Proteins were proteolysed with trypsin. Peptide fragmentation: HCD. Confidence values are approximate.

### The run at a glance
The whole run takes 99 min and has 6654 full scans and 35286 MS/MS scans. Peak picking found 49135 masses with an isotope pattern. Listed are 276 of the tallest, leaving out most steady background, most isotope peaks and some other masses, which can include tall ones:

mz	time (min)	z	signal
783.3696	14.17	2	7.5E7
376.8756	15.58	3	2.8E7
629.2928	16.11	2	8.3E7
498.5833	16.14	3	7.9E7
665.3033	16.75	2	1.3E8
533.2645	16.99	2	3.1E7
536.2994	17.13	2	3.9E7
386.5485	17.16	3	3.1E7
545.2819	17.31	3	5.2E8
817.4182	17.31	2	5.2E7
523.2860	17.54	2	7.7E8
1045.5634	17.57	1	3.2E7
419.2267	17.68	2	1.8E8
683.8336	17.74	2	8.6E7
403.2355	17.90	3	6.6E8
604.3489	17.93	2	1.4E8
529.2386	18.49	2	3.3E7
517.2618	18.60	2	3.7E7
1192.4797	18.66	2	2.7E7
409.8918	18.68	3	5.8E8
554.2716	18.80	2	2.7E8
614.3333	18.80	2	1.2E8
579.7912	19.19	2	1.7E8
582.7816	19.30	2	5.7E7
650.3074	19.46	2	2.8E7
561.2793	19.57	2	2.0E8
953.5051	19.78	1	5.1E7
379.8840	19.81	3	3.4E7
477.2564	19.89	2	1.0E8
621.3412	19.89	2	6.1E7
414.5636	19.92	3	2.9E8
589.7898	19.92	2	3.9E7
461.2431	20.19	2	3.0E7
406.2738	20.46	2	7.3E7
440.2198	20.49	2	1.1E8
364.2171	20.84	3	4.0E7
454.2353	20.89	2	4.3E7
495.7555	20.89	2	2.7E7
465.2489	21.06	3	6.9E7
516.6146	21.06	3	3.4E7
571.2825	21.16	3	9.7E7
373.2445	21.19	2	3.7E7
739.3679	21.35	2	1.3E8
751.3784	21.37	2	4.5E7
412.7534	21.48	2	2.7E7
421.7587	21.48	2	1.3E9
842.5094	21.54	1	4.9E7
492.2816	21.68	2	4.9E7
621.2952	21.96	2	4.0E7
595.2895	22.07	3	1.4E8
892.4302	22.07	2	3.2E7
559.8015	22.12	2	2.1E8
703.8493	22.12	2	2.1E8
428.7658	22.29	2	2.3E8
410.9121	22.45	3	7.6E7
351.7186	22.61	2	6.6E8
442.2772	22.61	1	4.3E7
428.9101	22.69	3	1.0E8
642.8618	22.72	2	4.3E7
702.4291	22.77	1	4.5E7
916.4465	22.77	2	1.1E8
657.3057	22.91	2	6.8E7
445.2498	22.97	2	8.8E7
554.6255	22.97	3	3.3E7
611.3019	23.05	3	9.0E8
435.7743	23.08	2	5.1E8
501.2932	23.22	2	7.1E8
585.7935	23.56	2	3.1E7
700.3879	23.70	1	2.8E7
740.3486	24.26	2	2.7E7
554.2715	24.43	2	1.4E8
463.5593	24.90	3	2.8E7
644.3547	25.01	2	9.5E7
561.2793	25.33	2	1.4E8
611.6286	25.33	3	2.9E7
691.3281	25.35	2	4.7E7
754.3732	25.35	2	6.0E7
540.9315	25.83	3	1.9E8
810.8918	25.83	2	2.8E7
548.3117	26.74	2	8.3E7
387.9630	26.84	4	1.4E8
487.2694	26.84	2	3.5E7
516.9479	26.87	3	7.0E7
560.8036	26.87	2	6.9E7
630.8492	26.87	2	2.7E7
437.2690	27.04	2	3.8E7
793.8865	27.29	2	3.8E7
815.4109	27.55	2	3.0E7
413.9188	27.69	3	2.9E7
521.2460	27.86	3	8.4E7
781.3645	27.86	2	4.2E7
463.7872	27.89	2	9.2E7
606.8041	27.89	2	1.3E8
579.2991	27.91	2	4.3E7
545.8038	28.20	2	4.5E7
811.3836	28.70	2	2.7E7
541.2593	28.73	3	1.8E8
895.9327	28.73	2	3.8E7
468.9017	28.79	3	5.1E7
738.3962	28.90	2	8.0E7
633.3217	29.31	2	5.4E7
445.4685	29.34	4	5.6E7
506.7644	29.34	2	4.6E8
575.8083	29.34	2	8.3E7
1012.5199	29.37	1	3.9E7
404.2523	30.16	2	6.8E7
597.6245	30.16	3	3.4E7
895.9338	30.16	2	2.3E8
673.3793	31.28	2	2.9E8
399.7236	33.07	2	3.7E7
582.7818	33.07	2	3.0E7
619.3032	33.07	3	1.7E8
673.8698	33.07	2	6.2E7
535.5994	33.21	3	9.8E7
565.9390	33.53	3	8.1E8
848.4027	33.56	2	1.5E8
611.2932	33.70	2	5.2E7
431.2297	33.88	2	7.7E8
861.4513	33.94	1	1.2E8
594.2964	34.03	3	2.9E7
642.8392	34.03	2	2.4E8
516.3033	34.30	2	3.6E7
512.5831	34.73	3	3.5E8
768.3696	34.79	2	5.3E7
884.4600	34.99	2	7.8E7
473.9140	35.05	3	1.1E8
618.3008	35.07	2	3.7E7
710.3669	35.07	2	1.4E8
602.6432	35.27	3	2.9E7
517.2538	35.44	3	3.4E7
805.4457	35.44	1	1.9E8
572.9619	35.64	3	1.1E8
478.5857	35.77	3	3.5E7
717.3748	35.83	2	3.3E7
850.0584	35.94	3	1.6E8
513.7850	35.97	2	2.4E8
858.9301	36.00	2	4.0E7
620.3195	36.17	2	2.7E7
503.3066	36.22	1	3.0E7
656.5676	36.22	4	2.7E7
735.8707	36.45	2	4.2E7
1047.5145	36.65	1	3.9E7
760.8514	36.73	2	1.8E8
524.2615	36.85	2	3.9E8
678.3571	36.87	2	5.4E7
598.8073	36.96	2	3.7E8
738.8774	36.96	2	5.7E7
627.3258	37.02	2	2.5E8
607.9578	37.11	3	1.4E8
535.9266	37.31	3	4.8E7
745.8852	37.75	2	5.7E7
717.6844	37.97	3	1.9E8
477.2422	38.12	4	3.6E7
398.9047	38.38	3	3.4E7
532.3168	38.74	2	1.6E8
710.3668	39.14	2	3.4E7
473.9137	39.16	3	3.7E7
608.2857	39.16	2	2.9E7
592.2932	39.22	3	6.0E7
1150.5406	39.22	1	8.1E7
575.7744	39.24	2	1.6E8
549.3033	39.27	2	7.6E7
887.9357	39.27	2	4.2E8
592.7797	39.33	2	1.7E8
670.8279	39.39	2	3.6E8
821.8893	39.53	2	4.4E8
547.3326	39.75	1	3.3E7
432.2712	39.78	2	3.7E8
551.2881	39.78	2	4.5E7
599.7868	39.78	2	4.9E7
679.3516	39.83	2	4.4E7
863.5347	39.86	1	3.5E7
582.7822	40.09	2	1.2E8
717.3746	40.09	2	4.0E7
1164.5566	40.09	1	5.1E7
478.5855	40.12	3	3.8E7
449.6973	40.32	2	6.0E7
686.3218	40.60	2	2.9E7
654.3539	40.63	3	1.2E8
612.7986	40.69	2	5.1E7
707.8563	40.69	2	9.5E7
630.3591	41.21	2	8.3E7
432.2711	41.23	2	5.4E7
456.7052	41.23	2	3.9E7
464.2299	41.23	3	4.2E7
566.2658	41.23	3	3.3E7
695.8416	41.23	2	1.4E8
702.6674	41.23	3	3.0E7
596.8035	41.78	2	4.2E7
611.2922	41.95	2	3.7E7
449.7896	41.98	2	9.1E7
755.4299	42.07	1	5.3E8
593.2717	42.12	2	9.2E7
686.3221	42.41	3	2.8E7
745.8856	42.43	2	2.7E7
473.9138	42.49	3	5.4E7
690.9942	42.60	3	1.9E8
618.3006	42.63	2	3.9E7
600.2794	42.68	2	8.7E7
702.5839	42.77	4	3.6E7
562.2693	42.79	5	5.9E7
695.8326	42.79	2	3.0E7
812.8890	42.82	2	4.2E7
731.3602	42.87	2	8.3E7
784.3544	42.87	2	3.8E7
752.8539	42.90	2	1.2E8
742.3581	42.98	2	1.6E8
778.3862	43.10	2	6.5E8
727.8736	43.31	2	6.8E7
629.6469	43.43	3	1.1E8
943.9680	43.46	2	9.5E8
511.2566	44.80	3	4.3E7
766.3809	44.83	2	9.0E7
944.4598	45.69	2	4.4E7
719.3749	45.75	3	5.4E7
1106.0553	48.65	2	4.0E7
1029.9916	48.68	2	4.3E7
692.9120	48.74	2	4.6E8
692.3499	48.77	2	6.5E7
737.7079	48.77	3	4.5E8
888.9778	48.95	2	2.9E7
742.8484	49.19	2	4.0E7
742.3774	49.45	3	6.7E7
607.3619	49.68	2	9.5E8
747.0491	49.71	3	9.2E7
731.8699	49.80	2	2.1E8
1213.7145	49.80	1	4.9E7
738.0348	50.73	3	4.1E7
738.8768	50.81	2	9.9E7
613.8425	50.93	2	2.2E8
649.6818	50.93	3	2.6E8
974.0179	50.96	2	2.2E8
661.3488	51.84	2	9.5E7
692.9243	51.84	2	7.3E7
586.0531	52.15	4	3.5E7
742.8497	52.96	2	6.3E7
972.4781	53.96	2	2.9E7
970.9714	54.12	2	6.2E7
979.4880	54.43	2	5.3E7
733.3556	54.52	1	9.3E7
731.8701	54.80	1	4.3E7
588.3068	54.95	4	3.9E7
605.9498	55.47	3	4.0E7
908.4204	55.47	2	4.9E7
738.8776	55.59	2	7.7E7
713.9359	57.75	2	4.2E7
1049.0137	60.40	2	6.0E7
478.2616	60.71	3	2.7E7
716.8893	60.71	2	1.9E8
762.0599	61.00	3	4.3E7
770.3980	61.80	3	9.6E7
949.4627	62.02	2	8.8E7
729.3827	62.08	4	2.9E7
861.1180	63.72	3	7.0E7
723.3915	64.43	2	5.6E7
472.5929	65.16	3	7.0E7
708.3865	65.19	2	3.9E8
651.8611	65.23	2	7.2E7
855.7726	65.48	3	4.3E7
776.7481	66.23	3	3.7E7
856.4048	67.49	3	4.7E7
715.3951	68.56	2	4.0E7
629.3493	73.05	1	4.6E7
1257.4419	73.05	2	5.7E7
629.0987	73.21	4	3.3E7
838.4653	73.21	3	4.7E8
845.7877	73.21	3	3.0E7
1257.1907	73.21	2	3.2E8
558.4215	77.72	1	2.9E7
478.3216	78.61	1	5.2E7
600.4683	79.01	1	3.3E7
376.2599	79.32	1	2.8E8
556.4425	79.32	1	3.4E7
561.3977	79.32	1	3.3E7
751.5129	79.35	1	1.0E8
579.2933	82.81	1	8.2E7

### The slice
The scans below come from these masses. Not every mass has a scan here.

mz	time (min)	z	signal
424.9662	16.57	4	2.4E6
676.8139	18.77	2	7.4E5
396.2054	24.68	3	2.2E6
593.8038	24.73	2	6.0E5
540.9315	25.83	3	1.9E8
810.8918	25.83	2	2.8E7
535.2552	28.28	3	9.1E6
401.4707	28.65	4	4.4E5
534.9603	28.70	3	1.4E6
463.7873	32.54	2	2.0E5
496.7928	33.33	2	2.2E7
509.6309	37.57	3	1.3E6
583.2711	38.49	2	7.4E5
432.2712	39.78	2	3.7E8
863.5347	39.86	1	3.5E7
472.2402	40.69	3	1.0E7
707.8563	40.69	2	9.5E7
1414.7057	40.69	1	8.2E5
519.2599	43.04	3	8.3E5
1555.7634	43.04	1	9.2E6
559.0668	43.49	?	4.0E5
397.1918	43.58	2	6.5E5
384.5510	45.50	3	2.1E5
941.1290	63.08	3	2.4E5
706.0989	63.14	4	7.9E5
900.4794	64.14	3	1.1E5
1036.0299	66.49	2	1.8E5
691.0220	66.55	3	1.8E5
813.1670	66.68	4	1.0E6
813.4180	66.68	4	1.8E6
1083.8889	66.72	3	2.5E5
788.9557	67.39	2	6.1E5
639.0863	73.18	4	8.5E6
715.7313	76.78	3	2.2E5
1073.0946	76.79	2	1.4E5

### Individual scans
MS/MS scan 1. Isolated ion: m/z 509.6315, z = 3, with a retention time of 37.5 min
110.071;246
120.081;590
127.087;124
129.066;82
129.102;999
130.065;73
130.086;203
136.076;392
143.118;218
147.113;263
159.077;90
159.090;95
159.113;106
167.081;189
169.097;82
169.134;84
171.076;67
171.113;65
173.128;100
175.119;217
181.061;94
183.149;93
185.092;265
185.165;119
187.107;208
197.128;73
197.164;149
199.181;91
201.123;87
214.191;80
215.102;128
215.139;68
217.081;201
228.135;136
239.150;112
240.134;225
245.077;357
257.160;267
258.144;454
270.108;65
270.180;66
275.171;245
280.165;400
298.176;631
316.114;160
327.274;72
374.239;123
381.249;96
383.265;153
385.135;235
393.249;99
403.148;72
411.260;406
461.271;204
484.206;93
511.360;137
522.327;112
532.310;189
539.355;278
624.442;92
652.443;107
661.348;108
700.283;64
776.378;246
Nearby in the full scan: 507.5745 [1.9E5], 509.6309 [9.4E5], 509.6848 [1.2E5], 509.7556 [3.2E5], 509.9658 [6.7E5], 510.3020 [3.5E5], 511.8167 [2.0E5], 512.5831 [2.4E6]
Peptide matches:
1. KLPSILVDEASVQK (0.99)
Fragment annotation: y1 147.113, y2 275.171, y3 374.239, y4 461.271, y5 532.310, y6 661.348, y7 776.378, b5 539.355, b5(2+) 270.180, b6 652.443, y1-H2O 129.102, y1-NH3 130.086, y2-H2O 257.160, y2-NH3 258.144, b5-NH3 522.327, a2 214.191, a5 511.360, a6 624.442, internal-LPS-H2O 280.165, internal-LPS 298.176, internal-DEA 316.114, internal-DEAS 403.148, internal-LPSI 411.260

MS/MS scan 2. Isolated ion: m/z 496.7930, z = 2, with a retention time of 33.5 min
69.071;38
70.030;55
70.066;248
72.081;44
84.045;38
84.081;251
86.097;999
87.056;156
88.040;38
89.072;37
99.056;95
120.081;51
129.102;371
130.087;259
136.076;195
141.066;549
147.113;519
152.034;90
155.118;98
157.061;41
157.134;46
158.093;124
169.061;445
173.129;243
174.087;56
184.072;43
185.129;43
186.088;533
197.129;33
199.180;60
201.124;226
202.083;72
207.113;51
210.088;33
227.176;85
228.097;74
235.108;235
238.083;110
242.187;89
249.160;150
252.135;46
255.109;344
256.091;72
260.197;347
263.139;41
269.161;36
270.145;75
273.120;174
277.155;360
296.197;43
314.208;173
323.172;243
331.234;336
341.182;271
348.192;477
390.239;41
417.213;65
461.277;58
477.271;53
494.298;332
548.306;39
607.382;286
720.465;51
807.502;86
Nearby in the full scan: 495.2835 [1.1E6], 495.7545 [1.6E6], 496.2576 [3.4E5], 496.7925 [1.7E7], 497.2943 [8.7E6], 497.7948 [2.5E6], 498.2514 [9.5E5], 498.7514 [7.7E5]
Peptide matches:
1. ANSIIYALK (0.50)
2. ANSILYALK (0.50)
The sequence fits with Ile and with Leu.
Fragment annotation for the leading candidate: y1 147.113, y2 260.197, y3 331.234, y4 494.298, y5 607.382, y6 720.465, y7 807.502, y8(2+) 461.277, b2 186.088, b3 273.120, y1-H2O 129.102, y1-NH3 130.087, y2-H2O 242.187, y3-NH3 314.208, y4-NH3 477.271, b2-NH3 169.061, b3-H2O 255.109, b3-NH3 256.091, a2 158.093, internal-AL-CO 157.134, internal-SI-CO 173.129, internal-NS-CO 174.087, internal-NS-H2O 184.072, internal-AL 185.129, internal-II-CO 199.180, internal-SI 201.124, internal-NS 202.083, internal-YA-CO 207.113, internal-II 227.176, internal-YA 235.108, internal-IY-CO 249.160, internal-IY 277.155, internal-IYA 348.192, internal-IIY 390.239, immonium K-NH3 84.081, immonium L/I 86.097, immonium N 87.056, immonium Y 136.076

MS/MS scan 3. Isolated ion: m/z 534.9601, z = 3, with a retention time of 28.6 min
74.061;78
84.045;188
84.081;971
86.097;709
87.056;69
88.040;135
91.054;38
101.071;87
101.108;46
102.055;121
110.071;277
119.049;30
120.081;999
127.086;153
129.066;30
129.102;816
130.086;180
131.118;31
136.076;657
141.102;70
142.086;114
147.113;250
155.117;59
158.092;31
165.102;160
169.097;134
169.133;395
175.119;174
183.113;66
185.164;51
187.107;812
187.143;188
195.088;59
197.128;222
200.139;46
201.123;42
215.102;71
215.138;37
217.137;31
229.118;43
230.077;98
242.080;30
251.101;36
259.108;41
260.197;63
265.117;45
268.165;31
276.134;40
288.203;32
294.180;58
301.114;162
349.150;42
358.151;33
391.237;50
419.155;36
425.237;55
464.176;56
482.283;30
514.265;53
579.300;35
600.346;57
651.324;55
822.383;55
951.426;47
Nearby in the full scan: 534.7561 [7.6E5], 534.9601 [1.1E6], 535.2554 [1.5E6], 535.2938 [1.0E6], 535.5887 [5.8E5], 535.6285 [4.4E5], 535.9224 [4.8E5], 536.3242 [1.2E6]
Peptide matches:
1. KAPVIDVTQHGYFK (0.90)
Fragment annotation: y1 147.113, y1(2+) 74.061, y2 294.180, y4 514.265, y5 651.324, b2 200.139, y1-H2O 129.102, y1-NH3 130.086, b2-NH3 183.113, a1 101.108, internal-APV 268.165, internal-HGY 358.151, internal-PVID 425.237, immonium Q-NH3 84.045, immonium K-NH3 84.081, immonium L/I 86.097, immonium D 88.040, immonium Q 101.071, immonium H 110.071, immonium F 120.081, immonium Y 136.076

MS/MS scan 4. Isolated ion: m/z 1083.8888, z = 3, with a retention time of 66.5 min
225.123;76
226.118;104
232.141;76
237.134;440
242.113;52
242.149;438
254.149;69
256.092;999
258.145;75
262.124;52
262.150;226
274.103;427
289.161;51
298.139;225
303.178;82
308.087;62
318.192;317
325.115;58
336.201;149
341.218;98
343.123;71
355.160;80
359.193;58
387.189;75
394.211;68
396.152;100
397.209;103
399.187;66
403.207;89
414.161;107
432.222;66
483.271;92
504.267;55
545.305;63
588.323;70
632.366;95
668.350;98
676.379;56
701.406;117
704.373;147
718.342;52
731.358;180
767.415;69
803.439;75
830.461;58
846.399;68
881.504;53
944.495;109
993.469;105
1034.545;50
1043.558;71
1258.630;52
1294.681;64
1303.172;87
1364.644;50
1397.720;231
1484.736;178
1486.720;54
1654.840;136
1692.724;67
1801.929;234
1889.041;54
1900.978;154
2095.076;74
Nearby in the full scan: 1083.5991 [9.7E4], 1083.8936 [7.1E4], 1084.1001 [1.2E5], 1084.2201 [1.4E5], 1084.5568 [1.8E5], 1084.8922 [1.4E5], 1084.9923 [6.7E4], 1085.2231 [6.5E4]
Peptide matches:
1. DSAISATPAEVLGHVFGLSPQEVNELK(+57.02)NNR (0.90)
Fragment annotation: y2 289.161, y3 403.207, y4 588.323, y5 701.406, y6 830.461, y7 944.495, y8 1043.558, y11 1397.720, y12 1484.736, y14 1654.840, y15 1801.929, y16 1900.978, y18 2095.076, b3 274.103, b4 387.189, b3-H2O 256.092, a4 359.193, internal-GLS 258.145, internal-PAE 298.139, internal-PQE 355.160, internal-PAEV 397.209, internal-TPAE 399.187

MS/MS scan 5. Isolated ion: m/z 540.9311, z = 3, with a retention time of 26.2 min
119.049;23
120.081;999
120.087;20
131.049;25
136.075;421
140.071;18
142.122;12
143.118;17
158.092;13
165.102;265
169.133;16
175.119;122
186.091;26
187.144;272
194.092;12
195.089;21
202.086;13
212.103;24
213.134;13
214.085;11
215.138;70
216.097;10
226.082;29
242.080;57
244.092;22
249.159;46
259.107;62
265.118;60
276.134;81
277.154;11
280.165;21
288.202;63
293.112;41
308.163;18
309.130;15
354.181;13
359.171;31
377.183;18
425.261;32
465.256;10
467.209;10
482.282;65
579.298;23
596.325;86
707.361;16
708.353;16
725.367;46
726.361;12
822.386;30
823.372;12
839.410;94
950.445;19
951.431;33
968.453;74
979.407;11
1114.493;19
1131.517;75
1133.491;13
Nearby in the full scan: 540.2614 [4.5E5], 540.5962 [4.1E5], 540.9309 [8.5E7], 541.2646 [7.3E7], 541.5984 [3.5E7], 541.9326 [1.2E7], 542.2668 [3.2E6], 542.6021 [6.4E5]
Peptide matches:
1. FQTLYENENGHIR (0.99)
Fragment annotation: y1 175.119, y2 288.202, y3 425.261, y3(2+) 213.134, y4 482.282, y5 596.325, y6 725.367, y7 839.410, y8 968.453, y9 1131.517, b2 276.134, b3 377.183, y1-NH3 158.092, y4-NH3 465.256, y5-NH3 579.298, y6-H2O 707.361, y6-H2O(2+) 354.181, y7-NH3 822.386, y8-H2O 950.445, y8-NH3 951.431, y9-NH3 1114.493, b2-NH3 259.107, b3-H2O 359.171, internal-TL-CO 187.144, internal-GH 195.089, internal-TL 215.138, internal-EN-CO 216.097, internal-EN-H2O 226.082, internal-EN 244.092, internal-LY-CO 249.159, internal-YE-CO 265.118, internal-LY 277.154, internal-YE 293.112, internal-NGH 309.130, immonium F 120.081, immonium Y 136.075

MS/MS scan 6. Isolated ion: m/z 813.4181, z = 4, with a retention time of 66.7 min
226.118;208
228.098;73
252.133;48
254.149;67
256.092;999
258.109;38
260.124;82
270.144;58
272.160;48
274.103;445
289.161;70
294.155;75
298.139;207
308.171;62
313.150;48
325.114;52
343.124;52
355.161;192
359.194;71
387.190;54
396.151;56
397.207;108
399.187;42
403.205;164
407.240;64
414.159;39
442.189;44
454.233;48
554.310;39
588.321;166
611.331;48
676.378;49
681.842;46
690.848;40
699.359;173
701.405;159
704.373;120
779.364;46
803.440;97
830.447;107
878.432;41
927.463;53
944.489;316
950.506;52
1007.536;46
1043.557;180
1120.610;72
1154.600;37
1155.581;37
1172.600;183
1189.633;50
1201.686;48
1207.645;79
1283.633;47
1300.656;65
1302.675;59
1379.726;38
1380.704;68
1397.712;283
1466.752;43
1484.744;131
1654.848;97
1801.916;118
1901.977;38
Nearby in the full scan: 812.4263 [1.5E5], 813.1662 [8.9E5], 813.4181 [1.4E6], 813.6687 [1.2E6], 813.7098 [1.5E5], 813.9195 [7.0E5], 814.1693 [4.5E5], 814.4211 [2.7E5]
Peptide matches:
1. DSAISATPAEVLGHVFGLSPQEVNELK(+58.01)NNR (0.35)
Fragment annotation: y2 289.161, y3 403.205, y16 1901.977, y18(3+) 699.359, y20(2+) 1154.600, b3 274.103, b4 387.190, b12 1155.581, y7-H2O 927.463, y10-H2O 1283.633, y11-H2O 1380.704, y11-H2O(2+) 690.848, b3-H2O 256.092, a4 359.194, internal-ATP-H2O 252.133, internal-SAI-H2O 254.149, internal-SAT 260.124, internal-ATP 270.144, internal-SAI 272.160, internal-GHV 294.155, internal-PAE 298.139, internal-LGH 308.171, internal-SPQ 313.150, internal-PQE 355.161, internal-PAEV 397.207, internal-TPAE 399.187, internal-VLGH 407.240

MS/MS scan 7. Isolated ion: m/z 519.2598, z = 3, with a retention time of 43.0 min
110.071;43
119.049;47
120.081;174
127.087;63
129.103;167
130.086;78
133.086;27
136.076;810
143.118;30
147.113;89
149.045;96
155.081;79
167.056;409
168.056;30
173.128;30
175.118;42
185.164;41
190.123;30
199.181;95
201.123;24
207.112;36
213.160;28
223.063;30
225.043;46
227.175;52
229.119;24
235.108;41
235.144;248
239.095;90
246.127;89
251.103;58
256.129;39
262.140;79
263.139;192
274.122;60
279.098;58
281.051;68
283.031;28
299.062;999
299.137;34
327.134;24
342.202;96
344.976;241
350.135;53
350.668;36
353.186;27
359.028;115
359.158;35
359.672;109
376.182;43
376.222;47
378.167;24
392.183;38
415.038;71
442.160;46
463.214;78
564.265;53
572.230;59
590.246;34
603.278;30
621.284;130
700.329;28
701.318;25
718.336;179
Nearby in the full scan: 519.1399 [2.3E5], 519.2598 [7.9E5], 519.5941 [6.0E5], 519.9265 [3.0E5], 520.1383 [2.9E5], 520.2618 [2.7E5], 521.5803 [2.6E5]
Peptide matches:
1. YVLLDYAPGTSNDK (0.99)
Fragment annotation: y1 147.113, y2 262.140, y3 376.182, y4 463.214, y5 564.265, y6 621.284, y7 718.336, y7(2+) 359.672, b2 263.139, b3 376.222, y1-H2O 129.103, y1-NH3 130.086, y3-NH3 359.158, y5-NH3(2+) 274.122, y6-H2O 603.278, y7-H2O 700.329, y7-H2O(2+) 350.668, a2 235.144, internal-PGT 256.129, internal-LLD 342.202, internal-DYA 350.135, internal-LDY 392.183, internal-PGTSND 572.230, immonium Y 136.076

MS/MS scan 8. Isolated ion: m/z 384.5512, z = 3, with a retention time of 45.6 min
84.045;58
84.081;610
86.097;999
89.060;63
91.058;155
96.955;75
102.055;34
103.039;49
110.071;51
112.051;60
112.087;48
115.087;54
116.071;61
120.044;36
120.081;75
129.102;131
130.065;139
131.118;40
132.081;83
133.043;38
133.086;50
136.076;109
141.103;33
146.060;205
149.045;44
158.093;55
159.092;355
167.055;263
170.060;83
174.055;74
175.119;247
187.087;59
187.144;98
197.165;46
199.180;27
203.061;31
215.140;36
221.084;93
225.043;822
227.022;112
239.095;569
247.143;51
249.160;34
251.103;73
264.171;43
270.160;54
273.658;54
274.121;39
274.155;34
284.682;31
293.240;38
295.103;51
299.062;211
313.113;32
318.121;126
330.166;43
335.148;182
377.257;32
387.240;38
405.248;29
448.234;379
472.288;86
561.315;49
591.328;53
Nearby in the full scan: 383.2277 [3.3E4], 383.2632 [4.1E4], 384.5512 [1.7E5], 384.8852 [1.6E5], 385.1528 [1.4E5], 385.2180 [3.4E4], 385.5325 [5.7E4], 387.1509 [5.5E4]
Peptide matches:
1. KYLWILC(+57.02)R (0.99)
Fragment annotation: y1 175.119, y2 335.148, y3 448.234, y4 561.315, b3 405.248, b4 591.328, y1-NH3 158.093, y2-NH3 318.121, b2-H2O 274.155, b3-H2O 387.240, a2 264.171, a3 377.257, immonium K-NH3 84.081, immonium L/I 86.097, immonium R-NH3 112.087, immonium C(cam) 133.043, immonium Y 136.076, immonium W 159.092

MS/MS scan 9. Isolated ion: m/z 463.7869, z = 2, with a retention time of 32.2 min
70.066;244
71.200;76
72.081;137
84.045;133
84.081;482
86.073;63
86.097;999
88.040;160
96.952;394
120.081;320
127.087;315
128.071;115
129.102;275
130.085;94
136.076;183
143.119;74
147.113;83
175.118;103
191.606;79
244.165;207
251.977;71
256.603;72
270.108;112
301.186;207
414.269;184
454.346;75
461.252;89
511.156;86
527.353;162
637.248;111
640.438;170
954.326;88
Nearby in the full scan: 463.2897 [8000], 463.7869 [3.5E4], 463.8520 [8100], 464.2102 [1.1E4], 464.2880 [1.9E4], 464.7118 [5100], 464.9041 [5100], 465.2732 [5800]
Peptide matches:
1. NAITLLGPK (0.95)
Fragment annotation: y1 147.113, y2 244.165, y3 301.186, y4 414.269, y5 527.353, y1-H2O 129.102, y1-NH3 130.085, immonium P 70.066, immonium K-NH3 84.081, immonium L/I 86.097

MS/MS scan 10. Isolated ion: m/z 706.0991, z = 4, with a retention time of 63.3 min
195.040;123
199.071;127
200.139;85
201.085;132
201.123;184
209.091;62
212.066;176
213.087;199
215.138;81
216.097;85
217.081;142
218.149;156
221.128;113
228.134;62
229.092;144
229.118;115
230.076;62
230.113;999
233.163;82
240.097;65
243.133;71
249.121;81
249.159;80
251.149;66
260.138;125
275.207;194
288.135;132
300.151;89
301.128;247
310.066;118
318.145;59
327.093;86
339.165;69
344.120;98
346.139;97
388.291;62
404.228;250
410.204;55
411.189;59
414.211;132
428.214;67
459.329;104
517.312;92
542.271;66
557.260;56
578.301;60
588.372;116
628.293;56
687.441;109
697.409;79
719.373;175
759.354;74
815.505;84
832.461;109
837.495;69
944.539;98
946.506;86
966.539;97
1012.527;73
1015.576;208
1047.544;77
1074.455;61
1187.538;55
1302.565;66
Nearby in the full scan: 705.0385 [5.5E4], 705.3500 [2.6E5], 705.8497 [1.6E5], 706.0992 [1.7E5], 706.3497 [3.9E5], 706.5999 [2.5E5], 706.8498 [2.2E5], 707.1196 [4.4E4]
Peptide matches:
1. NNDLEMTHFIEGEYLAEQVEAIKK (0.90)
Fragment annotation: y2 275.207, y3 388.291, y4 459.329, y5 588.372, y6 687.441, y7 815.505, y8 944.539, y9 1015.576, b2 229.092, b3 344.120, b2-NH3 212.066, b3-NH3 327.093

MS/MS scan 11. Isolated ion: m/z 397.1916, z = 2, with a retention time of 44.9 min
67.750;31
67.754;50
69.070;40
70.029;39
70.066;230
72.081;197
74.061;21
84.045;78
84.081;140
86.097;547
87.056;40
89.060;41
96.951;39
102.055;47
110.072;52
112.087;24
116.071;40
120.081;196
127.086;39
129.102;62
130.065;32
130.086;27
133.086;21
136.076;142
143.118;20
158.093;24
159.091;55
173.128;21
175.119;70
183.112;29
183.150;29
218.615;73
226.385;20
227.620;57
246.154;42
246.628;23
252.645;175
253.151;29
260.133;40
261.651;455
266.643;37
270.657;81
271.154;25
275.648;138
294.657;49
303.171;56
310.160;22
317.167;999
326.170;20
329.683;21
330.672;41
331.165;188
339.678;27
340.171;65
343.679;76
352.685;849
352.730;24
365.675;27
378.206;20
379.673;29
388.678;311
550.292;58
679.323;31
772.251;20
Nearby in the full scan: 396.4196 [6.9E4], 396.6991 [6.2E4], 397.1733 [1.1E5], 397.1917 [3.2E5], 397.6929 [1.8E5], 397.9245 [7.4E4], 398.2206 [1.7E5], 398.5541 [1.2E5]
Peptide matches: none found

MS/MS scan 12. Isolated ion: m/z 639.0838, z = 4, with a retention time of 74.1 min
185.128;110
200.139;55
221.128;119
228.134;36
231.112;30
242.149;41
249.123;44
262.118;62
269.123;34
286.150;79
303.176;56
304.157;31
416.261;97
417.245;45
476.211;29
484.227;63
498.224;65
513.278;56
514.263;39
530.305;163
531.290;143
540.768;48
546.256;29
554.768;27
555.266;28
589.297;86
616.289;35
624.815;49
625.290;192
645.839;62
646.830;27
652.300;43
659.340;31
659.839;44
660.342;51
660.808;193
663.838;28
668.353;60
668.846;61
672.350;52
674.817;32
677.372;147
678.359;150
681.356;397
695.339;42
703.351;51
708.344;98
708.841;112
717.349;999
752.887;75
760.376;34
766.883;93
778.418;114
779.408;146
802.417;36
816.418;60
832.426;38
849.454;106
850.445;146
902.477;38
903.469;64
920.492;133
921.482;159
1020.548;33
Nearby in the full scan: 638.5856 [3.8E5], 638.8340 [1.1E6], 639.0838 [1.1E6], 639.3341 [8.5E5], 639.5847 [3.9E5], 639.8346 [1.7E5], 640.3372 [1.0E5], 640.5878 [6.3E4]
Peptide matches: not identified

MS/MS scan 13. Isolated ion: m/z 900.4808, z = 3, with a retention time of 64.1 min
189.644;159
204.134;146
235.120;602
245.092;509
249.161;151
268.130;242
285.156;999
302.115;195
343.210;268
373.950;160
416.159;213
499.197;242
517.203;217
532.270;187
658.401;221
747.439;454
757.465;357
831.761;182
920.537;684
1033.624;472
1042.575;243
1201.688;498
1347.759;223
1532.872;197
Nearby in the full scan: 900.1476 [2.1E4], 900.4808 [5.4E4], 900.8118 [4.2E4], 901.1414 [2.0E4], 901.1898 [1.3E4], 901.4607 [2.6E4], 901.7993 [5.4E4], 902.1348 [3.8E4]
Peptide matches:
1. NGIYAPHWNINANSLLYVIRGQGK as its M+1 isotope (0.90)
Fragment annotation: y2 204.134, y6 658.401, y7 757.465, y8 920.537, y9 1033.624, y12 1347.759, y14 1532.872, b3 285.156, b3-NH3 268.130, internal-PH 235.120

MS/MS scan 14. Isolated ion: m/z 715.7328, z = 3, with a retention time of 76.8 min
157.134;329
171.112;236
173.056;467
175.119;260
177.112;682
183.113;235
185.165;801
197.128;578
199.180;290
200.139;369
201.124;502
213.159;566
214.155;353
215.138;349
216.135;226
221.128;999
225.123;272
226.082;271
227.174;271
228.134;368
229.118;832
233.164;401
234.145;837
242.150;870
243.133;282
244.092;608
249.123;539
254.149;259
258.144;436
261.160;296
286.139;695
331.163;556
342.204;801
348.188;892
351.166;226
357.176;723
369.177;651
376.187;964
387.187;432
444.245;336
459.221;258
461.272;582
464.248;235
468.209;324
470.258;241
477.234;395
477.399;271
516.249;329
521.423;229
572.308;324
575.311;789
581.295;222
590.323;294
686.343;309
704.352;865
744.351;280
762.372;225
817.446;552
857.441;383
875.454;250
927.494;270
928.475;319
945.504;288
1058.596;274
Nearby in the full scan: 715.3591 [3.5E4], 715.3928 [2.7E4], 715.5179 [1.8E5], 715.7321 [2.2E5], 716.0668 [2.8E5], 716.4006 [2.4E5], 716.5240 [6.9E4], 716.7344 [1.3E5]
Peptide matches:
1. DGLTFLDLIVIQIENLNSK (0.99)
Fragment annotation: y2 234.145, y3 348.188, y4 461.272, y5 575.311, y6 704.352, y7 817.446, y8 945.504, y9 1058.596, b2 173.056, b3 286.139, b4 387.187, b7 762.372, b8 875.454, y2-H2O 216.135, y3-NH3 331.163, y4-NH3 444.245, y6-H2O 686.343, y8-H2O 927.494, y8-NH3 928.475, y8-H2O(2+) 464.248, b4-H2O 369.177, b5-H2O 516.249, b7-H2O 744.351, b8-H2O 857.441, a3 258.144, internal-GL 171.112, internal-IV-CO 185.165, internal-LT-H2O 197.128, internal-LI-CO 199.180, internal-NL-CO 200.139, internal-LD-CO 201.124, internal-IV 213.159, internal-IQ-CO 214.155, internal-LT 215.138, internal-TF-CO 221.128, internal-IE-H2O 225.123, internal-EN-H2O 226.082, internal-LI 227.174, internal-NL 228.134, internal-LD 229.118, internal-FL-CO 233.164, internal-IQ 242.150, internal-IE 243.133, internal-EN 244.092, internal-TF 249.123, internal-FL 261.160, internal-LDL 342.204, internal-IEN 357.176, internal-FLD 376.187, internal-IENL 470.258, internal-TFLD 477.234

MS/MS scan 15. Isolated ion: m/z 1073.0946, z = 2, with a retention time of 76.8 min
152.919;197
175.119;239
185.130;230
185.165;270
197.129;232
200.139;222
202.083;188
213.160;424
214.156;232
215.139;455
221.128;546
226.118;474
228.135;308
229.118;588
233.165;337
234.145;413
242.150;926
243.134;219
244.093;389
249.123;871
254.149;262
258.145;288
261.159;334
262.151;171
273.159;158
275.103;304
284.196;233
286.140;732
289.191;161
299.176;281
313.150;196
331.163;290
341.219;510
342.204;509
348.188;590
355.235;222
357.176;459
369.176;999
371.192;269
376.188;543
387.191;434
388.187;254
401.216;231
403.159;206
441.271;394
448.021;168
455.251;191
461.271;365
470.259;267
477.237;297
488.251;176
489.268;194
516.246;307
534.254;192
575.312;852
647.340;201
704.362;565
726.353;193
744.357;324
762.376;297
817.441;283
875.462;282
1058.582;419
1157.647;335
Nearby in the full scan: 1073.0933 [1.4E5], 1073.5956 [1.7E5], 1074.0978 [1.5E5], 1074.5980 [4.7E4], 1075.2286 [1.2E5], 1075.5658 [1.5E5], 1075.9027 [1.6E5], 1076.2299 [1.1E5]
Same neutral mass as scan 14, at another charge and at about the same time. The peaks in common include scan 14's b8, y2, y3, y4, y5, y6, y7 and y9.
Peptide matches:
1. DGLTFLDLIVIQIENLNSK (0.99)
Fragment annotation: y2 234.145, y3 348.188, y4 461.271, y5 575.312, y6 704.362, y7 817.441, y9 1058.582, y10 1157.647, b3 286.140, b4 387.191, b5 534.254, b6 647.340, b7 762.376, b8 875.462, y3-NH3 331.163, b4-H2O 369.176, b5-H2O 516.246, b7-H2O 744.357, a3 258.145, internal-VIQ 341.219, internal-LDL 342.204, internal-IQI 355.235, internal-IEN 357.176, internal-QIE 371.192, internal-FLD 376.188, internal-DLIV 441.271, internal-IENL 470.259, internal-TFLD 477.237, internal-FLDL 489.268

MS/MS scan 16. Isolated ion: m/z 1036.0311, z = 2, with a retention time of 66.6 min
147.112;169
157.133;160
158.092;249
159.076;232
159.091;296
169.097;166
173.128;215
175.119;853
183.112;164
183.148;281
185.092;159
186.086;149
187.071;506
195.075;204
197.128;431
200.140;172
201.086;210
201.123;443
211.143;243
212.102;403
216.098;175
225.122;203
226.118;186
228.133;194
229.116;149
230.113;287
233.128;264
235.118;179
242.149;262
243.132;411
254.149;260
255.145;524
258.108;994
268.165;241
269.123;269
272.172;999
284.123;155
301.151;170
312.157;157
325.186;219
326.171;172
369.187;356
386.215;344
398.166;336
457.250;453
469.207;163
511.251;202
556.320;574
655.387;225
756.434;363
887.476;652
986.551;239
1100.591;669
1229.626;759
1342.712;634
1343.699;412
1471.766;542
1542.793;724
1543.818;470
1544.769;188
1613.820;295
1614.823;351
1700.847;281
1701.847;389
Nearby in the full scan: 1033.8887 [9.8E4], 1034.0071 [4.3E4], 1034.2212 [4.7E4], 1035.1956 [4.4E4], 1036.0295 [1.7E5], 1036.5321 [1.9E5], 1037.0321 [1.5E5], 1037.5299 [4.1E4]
Peptide matches:
1. AGELSAAELENVMTVVANPR (0.99)
Fragment annotation: y1 175.119, y2 272.172, y3 386.215, y4 457.250, y5 556.320, y6 655.387, y7 756.434, y8 887.476, y9 986.551, y10 1100.591, y11 1229.626, y12 1342.712, y13 1471.766, y14 1542.793, y15 1613.820, y16 1700.847, b3 258.108, y1-NH3 158.092, y2-NH3 255.145, y3-NH3 369.187, b6-H2O 511.251, a3 230.113, internal-SA 159.076, internal-LS-CO 173.128, internal-LS-H2O 183.112, internal-AN 186.086, internal-GE 187.071, internal-AE 201.086, internal-LS 201.123, internal-NP 212.102, internal-EL-H2O 225.122, internal-EL 243.132, y15 M+1 1614.823, y16 M+1 1701.847

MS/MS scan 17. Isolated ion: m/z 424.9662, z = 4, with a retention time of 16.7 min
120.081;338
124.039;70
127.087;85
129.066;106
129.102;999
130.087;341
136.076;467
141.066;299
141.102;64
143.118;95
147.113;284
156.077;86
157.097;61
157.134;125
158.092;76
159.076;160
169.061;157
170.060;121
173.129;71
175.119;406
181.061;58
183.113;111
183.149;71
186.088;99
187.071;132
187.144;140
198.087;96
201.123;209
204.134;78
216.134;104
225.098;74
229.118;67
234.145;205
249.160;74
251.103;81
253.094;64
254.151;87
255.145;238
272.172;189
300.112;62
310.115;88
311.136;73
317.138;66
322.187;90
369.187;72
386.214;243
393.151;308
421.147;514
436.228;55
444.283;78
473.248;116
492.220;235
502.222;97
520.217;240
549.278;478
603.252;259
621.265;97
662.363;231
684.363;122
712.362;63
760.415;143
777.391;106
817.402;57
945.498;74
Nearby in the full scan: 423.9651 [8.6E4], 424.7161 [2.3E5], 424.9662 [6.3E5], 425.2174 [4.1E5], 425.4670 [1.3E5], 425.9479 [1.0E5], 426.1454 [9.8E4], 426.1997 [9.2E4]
Peptide matches:
1. EGDHVTIGQC(+57.02)RPLSK (0.45)
2. EGDHVTIGQC(+57.02)RPISK (0.45)
The sequence fits with Ile and with Leu.
Fragment annotation for the leading candidate: y1 147.113, y2 234.145, y4 444.283, y6 760.415, y8 945.498, y8(2+) 473.248, b2 187.071, y1-H2O 129.102, y1-NH3 130.087, y2-H2O 216.134, y7-NH3(2+) 436.228, b2-H2O 169.061, b4-H2O 421.147, b5-H2O 520.217, b6-H2O 621.265, b6-H2O(2+) 311.136, a2 159.076, internal-GDH 310.115, internal-GQC(+57.02)R 502.222

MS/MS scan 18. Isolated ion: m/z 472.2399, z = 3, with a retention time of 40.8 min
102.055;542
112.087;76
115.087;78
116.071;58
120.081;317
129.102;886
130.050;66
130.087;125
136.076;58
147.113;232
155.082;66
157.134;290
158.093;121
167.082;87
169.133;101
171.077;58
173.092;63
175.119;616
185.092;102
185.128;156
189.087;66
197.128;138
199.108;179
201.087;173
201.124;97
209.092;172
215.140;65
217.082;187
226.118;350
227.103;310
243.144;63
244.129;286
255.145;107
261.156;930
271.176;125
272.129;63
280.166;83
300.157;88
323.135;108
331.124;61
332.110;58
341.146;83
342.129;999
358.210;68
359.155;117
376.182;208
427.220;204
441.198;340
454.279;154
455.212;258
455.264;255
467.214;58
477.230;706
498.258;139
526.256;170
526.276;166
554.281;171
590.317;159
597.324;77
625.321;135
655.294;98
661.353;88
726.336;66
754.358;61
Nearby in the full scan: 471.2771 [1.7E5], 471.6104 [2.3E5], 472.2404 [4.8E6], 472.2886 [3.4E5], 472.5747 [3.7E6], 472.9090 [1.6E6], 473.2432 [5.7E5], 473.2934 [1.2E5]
Peptide matches:
1. VPEDLAEAITDNK (0.99)
Fragment annotation: y1 147.113, y2 261.156, y3 376.182, y4 477.230, y5 590.317, y6 661.353, b2 197.128, b4 441.198, b5 554.281, b6 625.321, b7 754.358, y1-H2O 129.102, y1-NH3 130.087, y2-H2O 243.144, y2-NH3 244.129, y3-NH3 359.155, a2 169.133, a6 597.324, internal-DLA 300.157, internal-TDN 331.124, internal-PED 342.129, internal-PEDL 455.212, internal-PEDLAE 655.294, immonium E 102.055

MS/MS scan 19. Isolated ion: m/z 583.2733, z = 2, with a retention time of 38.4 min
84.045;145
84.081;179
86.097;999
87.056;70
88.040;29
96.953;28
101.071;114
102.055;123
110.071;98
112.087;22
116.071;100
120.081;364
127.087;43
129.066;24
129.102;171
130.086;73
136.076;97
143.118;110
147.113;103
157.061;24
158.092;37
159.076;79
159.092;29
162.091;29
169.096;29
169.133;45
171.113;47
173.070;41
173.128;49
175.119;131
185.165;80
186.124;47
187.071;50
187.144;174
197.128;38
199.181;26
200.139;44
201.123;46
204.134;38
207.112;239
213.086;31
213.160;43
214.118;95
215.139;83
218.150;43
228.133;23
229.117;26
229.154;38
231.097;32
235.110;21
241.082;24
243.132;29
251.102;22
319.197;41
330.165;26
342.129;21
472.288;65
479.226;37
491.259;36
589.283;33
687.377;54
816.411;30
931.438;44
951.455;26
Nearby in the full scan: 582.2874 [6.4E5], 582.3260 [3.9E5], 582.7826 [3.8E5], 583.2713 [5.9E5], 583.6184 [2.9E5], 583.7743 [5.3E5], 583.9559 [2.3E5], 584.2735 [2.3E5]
Peptide matches:
1. SFDNLNNWR (0.95)
Fragment annotation: y1 175.119, y4 589.283, y6 816.411, y7 931.438, b2 235.110, y1-NH3 158.092, a2 207.112, immonium L/I 86.097, immonium N 87.056, immonium D 88.040, immonium R-NH3 112.087, immonium F 120.081, immonium W 159.092

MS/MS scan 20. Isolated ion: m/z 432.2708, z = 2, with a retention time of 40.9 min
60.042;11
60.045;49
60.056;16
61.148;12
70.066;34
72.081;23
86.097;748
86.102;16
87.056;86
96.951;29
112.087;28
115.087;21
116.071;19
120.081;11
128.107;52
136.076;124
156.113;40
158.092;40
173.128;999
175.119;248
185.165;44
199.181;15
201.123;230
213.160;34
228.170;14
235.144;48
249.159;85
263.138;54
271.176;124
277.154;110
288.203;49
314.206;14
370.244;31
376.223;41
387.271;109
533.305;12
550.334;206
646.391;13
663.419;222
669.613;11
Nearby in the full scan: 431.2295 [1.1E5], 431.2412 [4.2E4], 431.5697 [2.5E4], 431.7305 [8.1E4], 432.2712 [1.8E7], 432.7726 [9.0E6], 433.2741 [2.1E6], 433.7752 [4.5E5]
Peptide matches:
1. SLLYVIR (0.99)
Fragment annotation: y1 175.119, y2 288.203, y3 387.271, y4 550.334, y5 663.419, b2 201.123, b3 314.206, y1-NH3 158.092, y2-NH3 271.176, y3-NH3 370.244, y4-NH3 533.305, y5-NH3 646.391, a1 60.045, a2 173.128, internal-VI-CO 185.165, internal-VI 213.160, internal-YV-CO 235.144, internal-LY-CO 249.159, internal-YV 263.138, internal-LY 277.154, internal-LYV 376.223, immonium V 72.081, immonium L/I 86.097, immonium R-NH3 112.087, immonium Y 136.076

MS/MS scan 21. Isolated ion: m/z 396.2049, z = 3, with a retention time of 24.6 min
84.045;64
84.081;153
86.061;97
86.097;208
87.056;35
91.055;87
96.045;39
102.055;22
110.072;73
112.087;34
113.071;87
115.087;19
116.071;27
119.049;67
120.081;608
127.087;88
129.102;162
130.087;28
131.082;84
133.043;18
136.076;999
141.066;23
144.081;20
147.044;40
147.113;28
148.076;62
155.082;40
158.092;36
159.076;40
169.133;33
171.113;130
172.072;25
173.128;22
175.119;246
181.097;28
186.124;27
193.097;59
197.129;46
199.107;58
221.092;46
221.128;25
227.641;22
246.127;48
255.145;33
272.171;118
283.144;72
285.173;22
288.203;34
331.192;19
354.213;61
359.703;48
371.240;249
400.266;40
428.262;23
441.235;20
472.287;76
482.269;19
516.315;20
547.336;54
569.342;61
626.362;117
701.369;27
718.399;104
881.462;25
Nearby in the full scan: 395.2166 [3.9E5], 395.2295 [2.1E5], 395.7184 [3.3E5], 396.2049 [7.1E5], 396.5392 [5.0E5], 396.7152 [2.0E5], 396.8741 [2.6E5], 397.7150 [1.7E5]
Peptide matches:
1. GTFYGNFKPR (0.99)
Fragment annotation: y1 175.119, y2 272.171, y3 400.266, y4 547.336, y5(2+) 331.192, y6 718.399, y6(2+) 359.703, y7 881.462, y7(2+) 441.235, b2 159.076, y1-NH3 158.092, y2-NH3 255.145, y6-NH3 701.369, b2-H2O 141.066, a2 131.082, internal-GN 172.072, internal-YG-CO 193.097, internal-YG 221.092, immonium K-NH3 84.081, immonium N 87.056, immonium R-NH3 112.087, immonium F 120.081, immonium Y 136.076

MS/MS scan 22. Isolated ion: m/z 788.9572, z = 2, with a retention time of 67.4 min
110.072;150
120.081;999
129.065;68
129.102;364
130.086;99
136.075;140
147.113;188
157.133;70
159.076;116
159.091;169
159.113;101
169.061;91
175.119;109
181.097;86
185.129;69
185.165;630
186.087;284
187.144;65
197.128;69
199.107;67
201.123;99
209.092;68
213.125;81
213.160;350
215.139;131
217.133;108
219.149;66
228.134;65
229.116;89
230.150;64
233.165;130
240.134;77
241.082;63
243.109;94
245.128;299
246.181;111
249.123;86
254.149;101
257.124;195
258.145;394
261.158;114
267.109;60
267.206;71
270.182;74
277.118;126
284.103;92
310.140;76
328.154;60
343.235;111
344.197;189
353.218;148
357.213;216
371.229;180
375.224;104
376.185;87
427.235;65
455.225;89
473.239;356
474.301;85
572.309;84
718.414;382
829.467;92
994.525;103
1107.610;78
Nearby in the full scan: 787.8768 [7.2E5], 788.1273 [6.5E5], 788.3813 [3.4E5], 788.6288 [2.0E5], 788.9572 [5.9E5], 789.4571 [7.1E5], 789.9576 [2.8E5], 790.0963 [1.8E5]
Peptide matches:
1. VLTGVLFEPFVEVK (0.90)
Fragment annotation: y1 147.113, y2 246.181, y3 375.224, y6 718.414, y8 994.525, y9 1107.610, b2 213.160, b4 371.229, y1-H2O 129.102, y1-NH3 130.086, y3-H2O 357.213, b4-H2O 353.218, a2 185.165, a4 343.235, internal-TGV-H2O 240.134, internal-TGV 258.145, internal-GVL 270.182, internal-PFV 344.197, internal-FVE 376.185, internal-EPFV 473.239, internal-PFVEV 572.309, immonium F 120.081

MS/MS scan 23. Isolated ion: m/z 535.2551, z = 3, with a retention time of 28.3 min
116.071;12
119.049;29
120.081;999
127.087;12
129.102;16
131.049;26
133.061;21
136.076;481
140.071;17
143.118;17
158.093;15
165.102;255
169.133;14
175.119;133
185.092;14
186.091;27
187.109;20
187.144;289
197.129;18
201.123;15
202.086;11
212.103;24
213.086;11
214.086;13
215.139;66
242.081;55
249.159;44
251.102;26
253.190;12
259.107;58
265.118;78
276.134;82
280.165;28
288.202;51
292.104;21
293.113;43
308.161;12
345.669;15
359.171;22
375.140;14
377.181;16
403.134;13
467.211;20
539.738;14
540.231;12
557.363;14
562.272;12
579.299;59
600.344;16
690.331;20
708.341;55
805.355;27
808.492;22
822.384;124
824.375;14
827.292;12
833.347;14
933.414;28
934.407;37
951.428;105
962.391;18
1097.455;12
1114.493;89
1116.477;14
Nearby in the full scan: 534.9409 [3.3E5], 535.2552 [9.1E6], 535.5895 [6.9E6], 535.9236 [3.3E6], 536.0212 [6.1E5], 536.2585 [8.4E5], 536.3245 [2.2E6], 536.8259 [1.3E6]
Against scan 5, this peptide measures about 17.03 Da lighter. Recurring here: scan 5's b2, b3, y1 and y2. Moved by the same mass: scan 5's y5 to 579.299, y6 to 708.341, y7 to 822.384, y8 to 951.428, y9 to 1114.493.
Peptide matches:
1. FQTLYENEN(-17.03)GHIR (0.70)
Fragment annotation: y1 175.119, y2 288.202, y5 579.299, y6 708.341, y7 822.384, y8 951.428, y9 1114.493, b2 276.134, b3 377.181, y1-NH3 158.093, y5-NH3 562.272, y6-H2O 690.331, y6-H2O(2+) 345.669, y7-NH3 805.355, y8-H2O 933.414, y8-NH3 934.407, y8-H2O(2+) 467.211, y9-NH3 1097.455, b2-NH3 259.107, b3-H2O 359.171, internal-TL-CO 187.144, internal-TL-H2O 197.129, internal-TL 215.139, internal-YE-CO 265.118, internal-N(-17.03)GH 292.104, internal-YE 293.113, immonium F 120.081, immonium Y 136.076

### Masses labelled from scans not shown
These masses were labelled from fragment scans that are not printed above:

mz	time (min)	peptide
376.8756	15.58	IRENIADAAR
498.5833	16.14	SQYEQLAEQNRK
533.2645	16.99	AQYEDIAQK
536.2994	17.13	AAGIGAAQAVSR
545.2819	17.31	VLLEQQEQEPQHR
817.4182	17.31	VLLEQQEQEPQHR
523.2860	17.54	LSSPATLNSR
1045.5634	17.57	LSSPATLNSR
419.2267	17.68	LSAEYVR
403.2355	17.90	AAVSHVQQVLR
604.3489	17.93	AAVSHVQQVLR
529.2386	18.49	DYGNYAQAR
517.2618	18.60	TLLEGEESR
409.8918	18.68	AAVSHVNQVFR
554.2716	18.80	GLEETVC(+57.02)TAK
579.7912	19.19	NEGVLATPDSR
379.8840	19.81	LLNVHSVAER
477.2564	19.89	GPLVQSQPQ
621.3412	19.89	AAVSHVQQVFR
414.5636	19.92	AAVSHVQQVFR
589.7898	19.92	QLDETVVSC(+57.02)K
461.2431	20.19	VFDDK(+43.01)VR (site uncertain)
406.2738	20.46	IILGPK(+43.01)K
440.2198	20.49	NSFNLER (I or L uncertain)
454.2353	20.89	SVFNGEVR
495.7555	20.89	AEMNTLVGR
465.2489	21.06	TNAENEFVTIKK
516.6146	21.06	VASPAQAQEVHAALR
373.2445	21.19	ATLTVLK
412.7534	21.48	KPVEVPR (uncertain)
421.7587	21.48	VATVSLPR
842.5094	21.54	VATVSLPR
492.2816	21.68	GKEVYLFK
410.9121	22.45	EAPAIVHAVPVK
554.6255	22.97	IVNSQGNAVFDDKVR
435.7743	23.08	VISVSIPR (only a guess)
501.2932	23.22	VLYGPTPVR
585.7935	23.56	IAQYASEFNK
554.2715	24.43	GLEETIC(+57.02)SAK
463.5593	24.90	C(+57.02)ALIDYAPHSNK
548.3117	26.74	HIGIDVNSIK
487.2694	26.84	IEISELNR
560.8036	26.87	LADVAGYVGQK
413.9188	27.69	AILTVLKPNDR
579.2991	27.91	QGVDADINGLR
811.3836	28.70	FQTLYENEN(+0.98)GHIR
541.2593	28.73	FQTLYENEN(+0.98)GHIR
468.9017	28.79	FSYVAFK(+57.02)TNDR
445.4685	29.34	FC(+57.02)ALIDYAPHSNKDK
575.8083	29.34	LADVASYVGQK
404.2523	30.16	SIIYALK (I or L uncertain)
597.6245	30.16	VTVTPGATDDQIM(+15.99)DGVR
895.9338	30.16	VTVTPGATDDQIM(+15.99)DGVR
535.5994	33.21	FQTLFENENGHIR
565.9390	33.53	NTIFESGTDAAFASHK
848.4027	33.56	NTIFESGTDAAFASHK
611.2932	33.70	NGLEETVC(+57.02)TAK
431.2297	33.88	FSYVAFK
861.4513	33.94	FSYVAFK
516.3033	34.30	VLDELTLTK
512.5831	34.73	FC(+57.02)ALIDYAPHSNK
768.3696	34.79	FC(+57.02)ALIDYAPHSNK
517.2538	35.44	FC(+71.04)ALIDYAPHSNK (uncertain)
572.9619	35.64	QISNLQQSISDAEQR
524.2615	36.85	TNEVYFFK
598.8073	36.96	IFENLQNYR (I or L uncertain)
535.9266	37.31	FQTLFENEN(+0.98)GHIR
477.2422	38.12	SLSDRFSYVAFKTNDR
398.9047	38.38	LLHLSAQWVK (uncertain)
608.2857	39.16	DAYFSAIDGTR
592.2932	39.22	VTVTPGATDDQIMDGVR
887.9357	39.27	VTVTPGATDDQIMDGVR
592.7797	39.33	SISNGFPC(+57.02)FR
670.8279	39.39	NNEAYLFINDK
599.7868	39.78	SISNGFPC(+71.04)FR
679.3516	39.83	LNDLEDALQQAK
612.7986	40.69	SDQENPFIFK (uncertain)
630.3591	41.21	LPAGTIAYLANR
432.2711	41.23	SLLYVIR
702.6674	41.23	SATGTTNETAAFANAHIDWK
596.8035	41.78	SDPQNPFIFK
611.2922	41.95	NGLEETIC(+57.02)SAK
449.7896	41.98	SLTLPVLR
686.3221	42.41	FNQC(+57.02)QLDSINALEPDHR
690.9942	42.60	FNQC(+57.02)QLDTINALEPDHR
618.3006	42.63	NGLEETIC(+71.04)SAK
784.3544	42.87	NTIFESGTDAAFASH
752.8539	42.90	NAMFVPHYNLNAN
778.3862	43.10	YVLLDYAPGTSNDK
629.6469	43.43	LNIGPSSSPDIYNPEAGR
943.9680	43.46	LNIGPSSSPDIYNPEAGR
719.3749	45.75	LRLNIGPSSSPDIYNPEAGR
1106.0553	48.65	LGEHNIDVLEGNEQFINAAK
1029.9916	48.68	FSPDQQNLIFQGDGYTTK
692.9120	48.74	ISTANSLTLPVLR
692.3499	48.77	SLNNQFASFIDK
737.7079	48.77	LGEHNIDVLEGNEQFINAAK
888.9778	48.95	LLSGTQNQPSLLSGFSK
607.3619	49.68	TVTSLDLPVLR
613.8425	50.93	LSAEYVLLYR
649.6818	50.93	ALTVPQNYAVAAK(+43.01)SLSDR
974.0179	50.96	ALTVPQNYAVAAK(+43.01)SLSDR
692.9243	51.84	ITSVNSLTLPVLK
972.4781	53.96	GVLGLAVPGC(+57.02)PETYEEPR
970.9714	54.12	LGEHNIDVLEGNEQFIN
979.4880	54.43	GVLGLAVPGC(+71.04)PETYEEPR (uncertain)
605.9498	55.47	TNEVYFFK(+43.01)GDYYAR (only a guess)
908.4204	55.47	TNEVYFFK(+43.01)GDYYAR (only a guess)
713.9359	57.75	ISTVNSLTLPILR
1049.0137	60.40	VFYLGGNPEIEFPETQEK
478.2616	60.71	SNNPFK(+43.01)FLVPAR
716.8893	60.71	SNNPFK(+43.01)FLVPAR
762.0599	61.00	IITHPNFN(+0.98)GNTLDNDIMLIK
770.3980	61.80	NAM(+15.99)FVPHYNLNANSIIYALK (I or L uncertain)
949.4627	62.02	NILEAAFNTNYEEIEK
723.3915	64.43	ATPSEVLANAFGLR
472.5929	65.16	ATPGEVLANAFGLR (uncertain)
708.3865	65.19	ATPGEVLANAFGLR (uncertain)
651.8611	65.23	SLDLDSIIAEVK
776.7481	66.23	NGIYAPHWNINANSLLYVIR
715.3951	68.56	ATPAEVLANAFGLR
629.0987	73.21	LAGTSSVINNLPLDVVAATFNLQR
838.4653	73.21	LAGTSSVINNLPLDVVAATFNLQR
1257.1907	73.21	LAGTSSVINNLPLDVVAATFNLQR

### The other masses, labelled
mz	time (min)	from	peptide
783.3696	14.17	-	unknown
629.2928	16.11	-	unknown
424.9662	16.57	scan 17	EGDHVTIGQC(+57.02)RPLSK (I or L uncertain)
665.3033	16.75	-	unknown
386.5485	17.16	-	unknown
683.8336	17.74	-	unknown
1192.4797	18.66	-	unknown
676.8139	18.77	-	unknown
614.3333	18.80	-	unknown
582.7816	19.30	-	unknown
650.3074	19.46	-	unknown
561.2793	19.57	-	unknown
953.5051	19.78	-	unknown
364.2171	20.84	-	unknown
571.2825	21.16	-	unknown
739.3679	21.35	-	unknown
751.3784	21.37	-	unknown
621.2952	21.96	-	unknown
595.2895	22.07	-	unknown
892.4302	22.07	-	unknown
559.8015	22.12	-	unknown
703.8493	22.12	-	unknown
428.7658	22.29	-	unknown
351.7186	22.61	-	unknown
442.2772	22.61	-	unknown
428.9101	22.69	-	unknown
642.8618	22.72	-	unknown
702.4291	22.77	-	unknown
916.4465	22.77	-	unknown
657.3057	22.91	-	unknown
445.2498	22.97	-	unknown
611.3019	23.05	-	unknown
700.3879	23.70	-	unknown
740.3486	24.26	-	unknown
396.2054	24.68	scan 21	GTFYGNFKPR
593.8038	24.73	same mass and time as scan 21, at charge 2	GTFYGNFKPR
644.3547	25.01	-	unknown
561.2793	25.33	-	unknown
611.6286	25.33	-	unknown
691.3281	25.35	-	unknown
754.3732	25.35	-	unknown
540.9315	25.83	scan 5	FQTLYENENGHIR
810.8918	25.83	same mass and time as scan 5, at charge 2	FQTLYENENGHIR
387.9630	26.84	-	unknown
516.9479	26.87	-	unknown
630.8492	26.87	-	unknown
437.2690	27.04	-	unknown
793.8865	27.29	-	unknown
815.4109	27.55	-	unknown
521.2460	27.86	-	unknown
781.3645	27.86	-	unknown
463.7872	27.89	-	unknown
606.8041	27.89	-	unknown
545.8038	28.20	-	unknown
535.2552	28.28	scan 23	FQTLYENEN(-17.03)GHIR (uncertain)
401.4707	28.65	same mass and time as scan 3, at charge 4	KAPVIDVTQHGYFK
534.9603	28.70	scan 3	KAPVIDVTQHGYFK
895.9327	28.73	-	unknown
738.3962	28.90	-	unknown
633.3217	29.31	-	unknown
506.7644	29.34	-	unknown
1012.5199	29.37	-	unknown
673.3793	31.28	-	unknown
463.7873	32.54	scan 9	NAITLLGPK
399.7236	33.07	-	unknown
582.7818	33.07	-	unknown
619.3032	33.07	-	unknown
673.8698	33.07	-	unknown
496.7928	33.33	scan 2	ANSIIYALK (I or L uncertain)
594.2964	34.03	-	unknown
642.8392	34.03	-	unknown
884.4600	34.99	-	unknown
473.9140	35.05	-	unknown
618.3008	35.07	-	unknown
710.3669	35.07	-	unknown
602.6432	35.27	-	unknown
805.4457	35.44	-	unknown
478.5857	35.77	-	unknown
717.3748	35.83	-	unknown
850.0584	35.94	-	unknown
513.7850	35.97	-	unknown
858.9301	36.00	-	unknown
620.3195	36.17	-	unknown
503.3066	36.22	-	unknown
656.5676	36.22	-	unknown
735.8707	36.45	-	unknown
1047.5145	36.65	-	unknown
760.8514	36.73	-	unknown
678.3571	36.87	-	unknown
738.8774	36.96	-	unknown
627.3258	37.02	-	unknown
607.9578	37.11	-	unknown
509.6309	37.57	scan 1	KLPSILVDEASVQK
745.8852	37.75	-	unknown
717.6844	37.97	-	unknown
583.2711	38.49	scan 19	SFDNLNNWR
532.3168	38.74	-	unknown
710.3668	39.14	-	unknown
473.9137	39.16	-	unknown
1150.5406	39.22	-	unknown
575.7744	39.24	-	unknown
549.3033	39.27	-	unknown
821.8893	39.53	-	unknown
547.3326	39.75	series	likely an ethoxylated polymer, one of a series 44.026 Da apart in neutral mass
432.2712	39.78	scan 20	SLLYVIR
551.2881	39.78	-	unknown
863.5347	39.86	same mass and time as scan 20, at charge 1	SLLYVIR
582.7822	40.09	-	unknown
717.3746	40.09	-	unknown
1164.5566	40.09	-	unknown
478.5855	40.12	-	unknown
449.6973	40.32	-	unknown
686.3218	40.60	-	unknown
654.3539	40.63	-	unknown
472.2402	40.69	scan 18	VPEDLAEAITDNK
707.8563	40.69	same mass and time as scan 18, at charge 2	VPEDLAEAITDNK
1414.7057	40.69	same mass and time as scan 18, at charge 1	VPEDLAEAITDNK
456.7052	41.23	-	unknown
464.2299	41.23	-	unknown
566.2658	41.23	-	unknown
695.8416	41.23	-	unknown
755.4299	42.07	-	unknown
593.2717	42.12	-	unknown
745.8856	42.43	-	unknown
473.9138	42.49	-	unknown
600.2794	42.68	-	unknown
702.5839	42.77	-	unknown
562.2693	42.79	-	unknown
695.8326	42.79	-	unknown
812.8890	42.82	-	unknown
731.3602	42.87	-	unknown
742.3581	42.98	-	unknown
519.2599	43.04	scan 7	YVLLDYAPGTSNDK
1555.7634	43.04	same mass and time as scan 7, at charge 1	YVLLDYAPGTSNDK
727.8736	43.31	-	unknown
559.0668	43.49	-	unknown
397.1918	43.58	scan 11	unknown
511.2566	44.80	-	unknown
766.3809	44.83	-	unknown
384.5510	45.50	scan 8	KYLWILC(+57.02)R
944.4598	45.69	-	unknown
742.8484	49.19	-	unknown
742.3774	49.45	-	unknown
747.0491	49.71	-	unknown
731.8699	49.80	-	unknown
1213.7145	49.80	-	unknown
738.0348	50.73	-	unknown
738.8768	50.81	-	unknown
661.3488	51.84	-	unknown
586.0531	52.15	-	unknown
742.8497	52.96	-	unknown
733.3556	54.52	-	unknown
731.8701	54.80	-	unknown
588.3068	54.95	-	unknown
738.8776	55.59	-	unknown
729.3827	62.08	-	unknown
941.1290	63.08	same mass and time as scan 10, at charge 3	NNDLEMTHFIEGEYLAEQVEAIKK
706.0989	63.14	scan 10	NNDLEMTHFIEGEYLAEQVEAIKK
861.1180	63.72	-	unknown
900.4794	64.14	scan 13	NGIYAPHWNINANSLLYVIRGQGK as its M+1 isotope
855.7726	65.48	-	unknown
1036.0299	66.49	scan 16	AGELSAAELENVMTVVANPR
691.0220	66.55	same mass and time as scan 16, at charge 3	AGELSAAELENVMTVVANPR
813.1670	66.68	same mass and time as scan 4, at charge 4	DSAISATPAEVLGHVFGLSPQEVNELK(+57.02)NNR
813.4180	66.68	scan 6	DSAISATPAEVLGHVFGLSPQEVNELK(+58.01)NNR (only a guess)
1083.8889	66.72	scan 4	DSAISATPAEVLGHVFGLSPQEVNELK(+57.02)NNR
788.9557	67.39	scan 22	VLTGVLFEPFVEVK
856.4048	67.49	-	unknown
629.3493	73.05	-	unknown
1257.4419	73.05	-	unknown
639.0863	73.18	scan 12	unknown
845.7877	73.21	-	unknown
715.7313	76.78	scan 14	DGLTFLDLIVIQIENLNSK
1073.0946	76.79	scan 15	DGLTFLDLIVIQIENLNSK
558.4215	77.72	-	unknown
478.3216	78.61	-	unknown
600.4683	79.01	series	likely an ethoxylated polymer, one of a series 44.026 Da apart in neutral mass
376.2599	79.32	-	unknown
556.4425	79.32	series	likely an ethoxylated polymer, one of a series 44.026 Da apart in neutral mass
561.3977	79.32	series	likely an ethoxylated polymer, one of a series 44.026 Da apart in neutral mass
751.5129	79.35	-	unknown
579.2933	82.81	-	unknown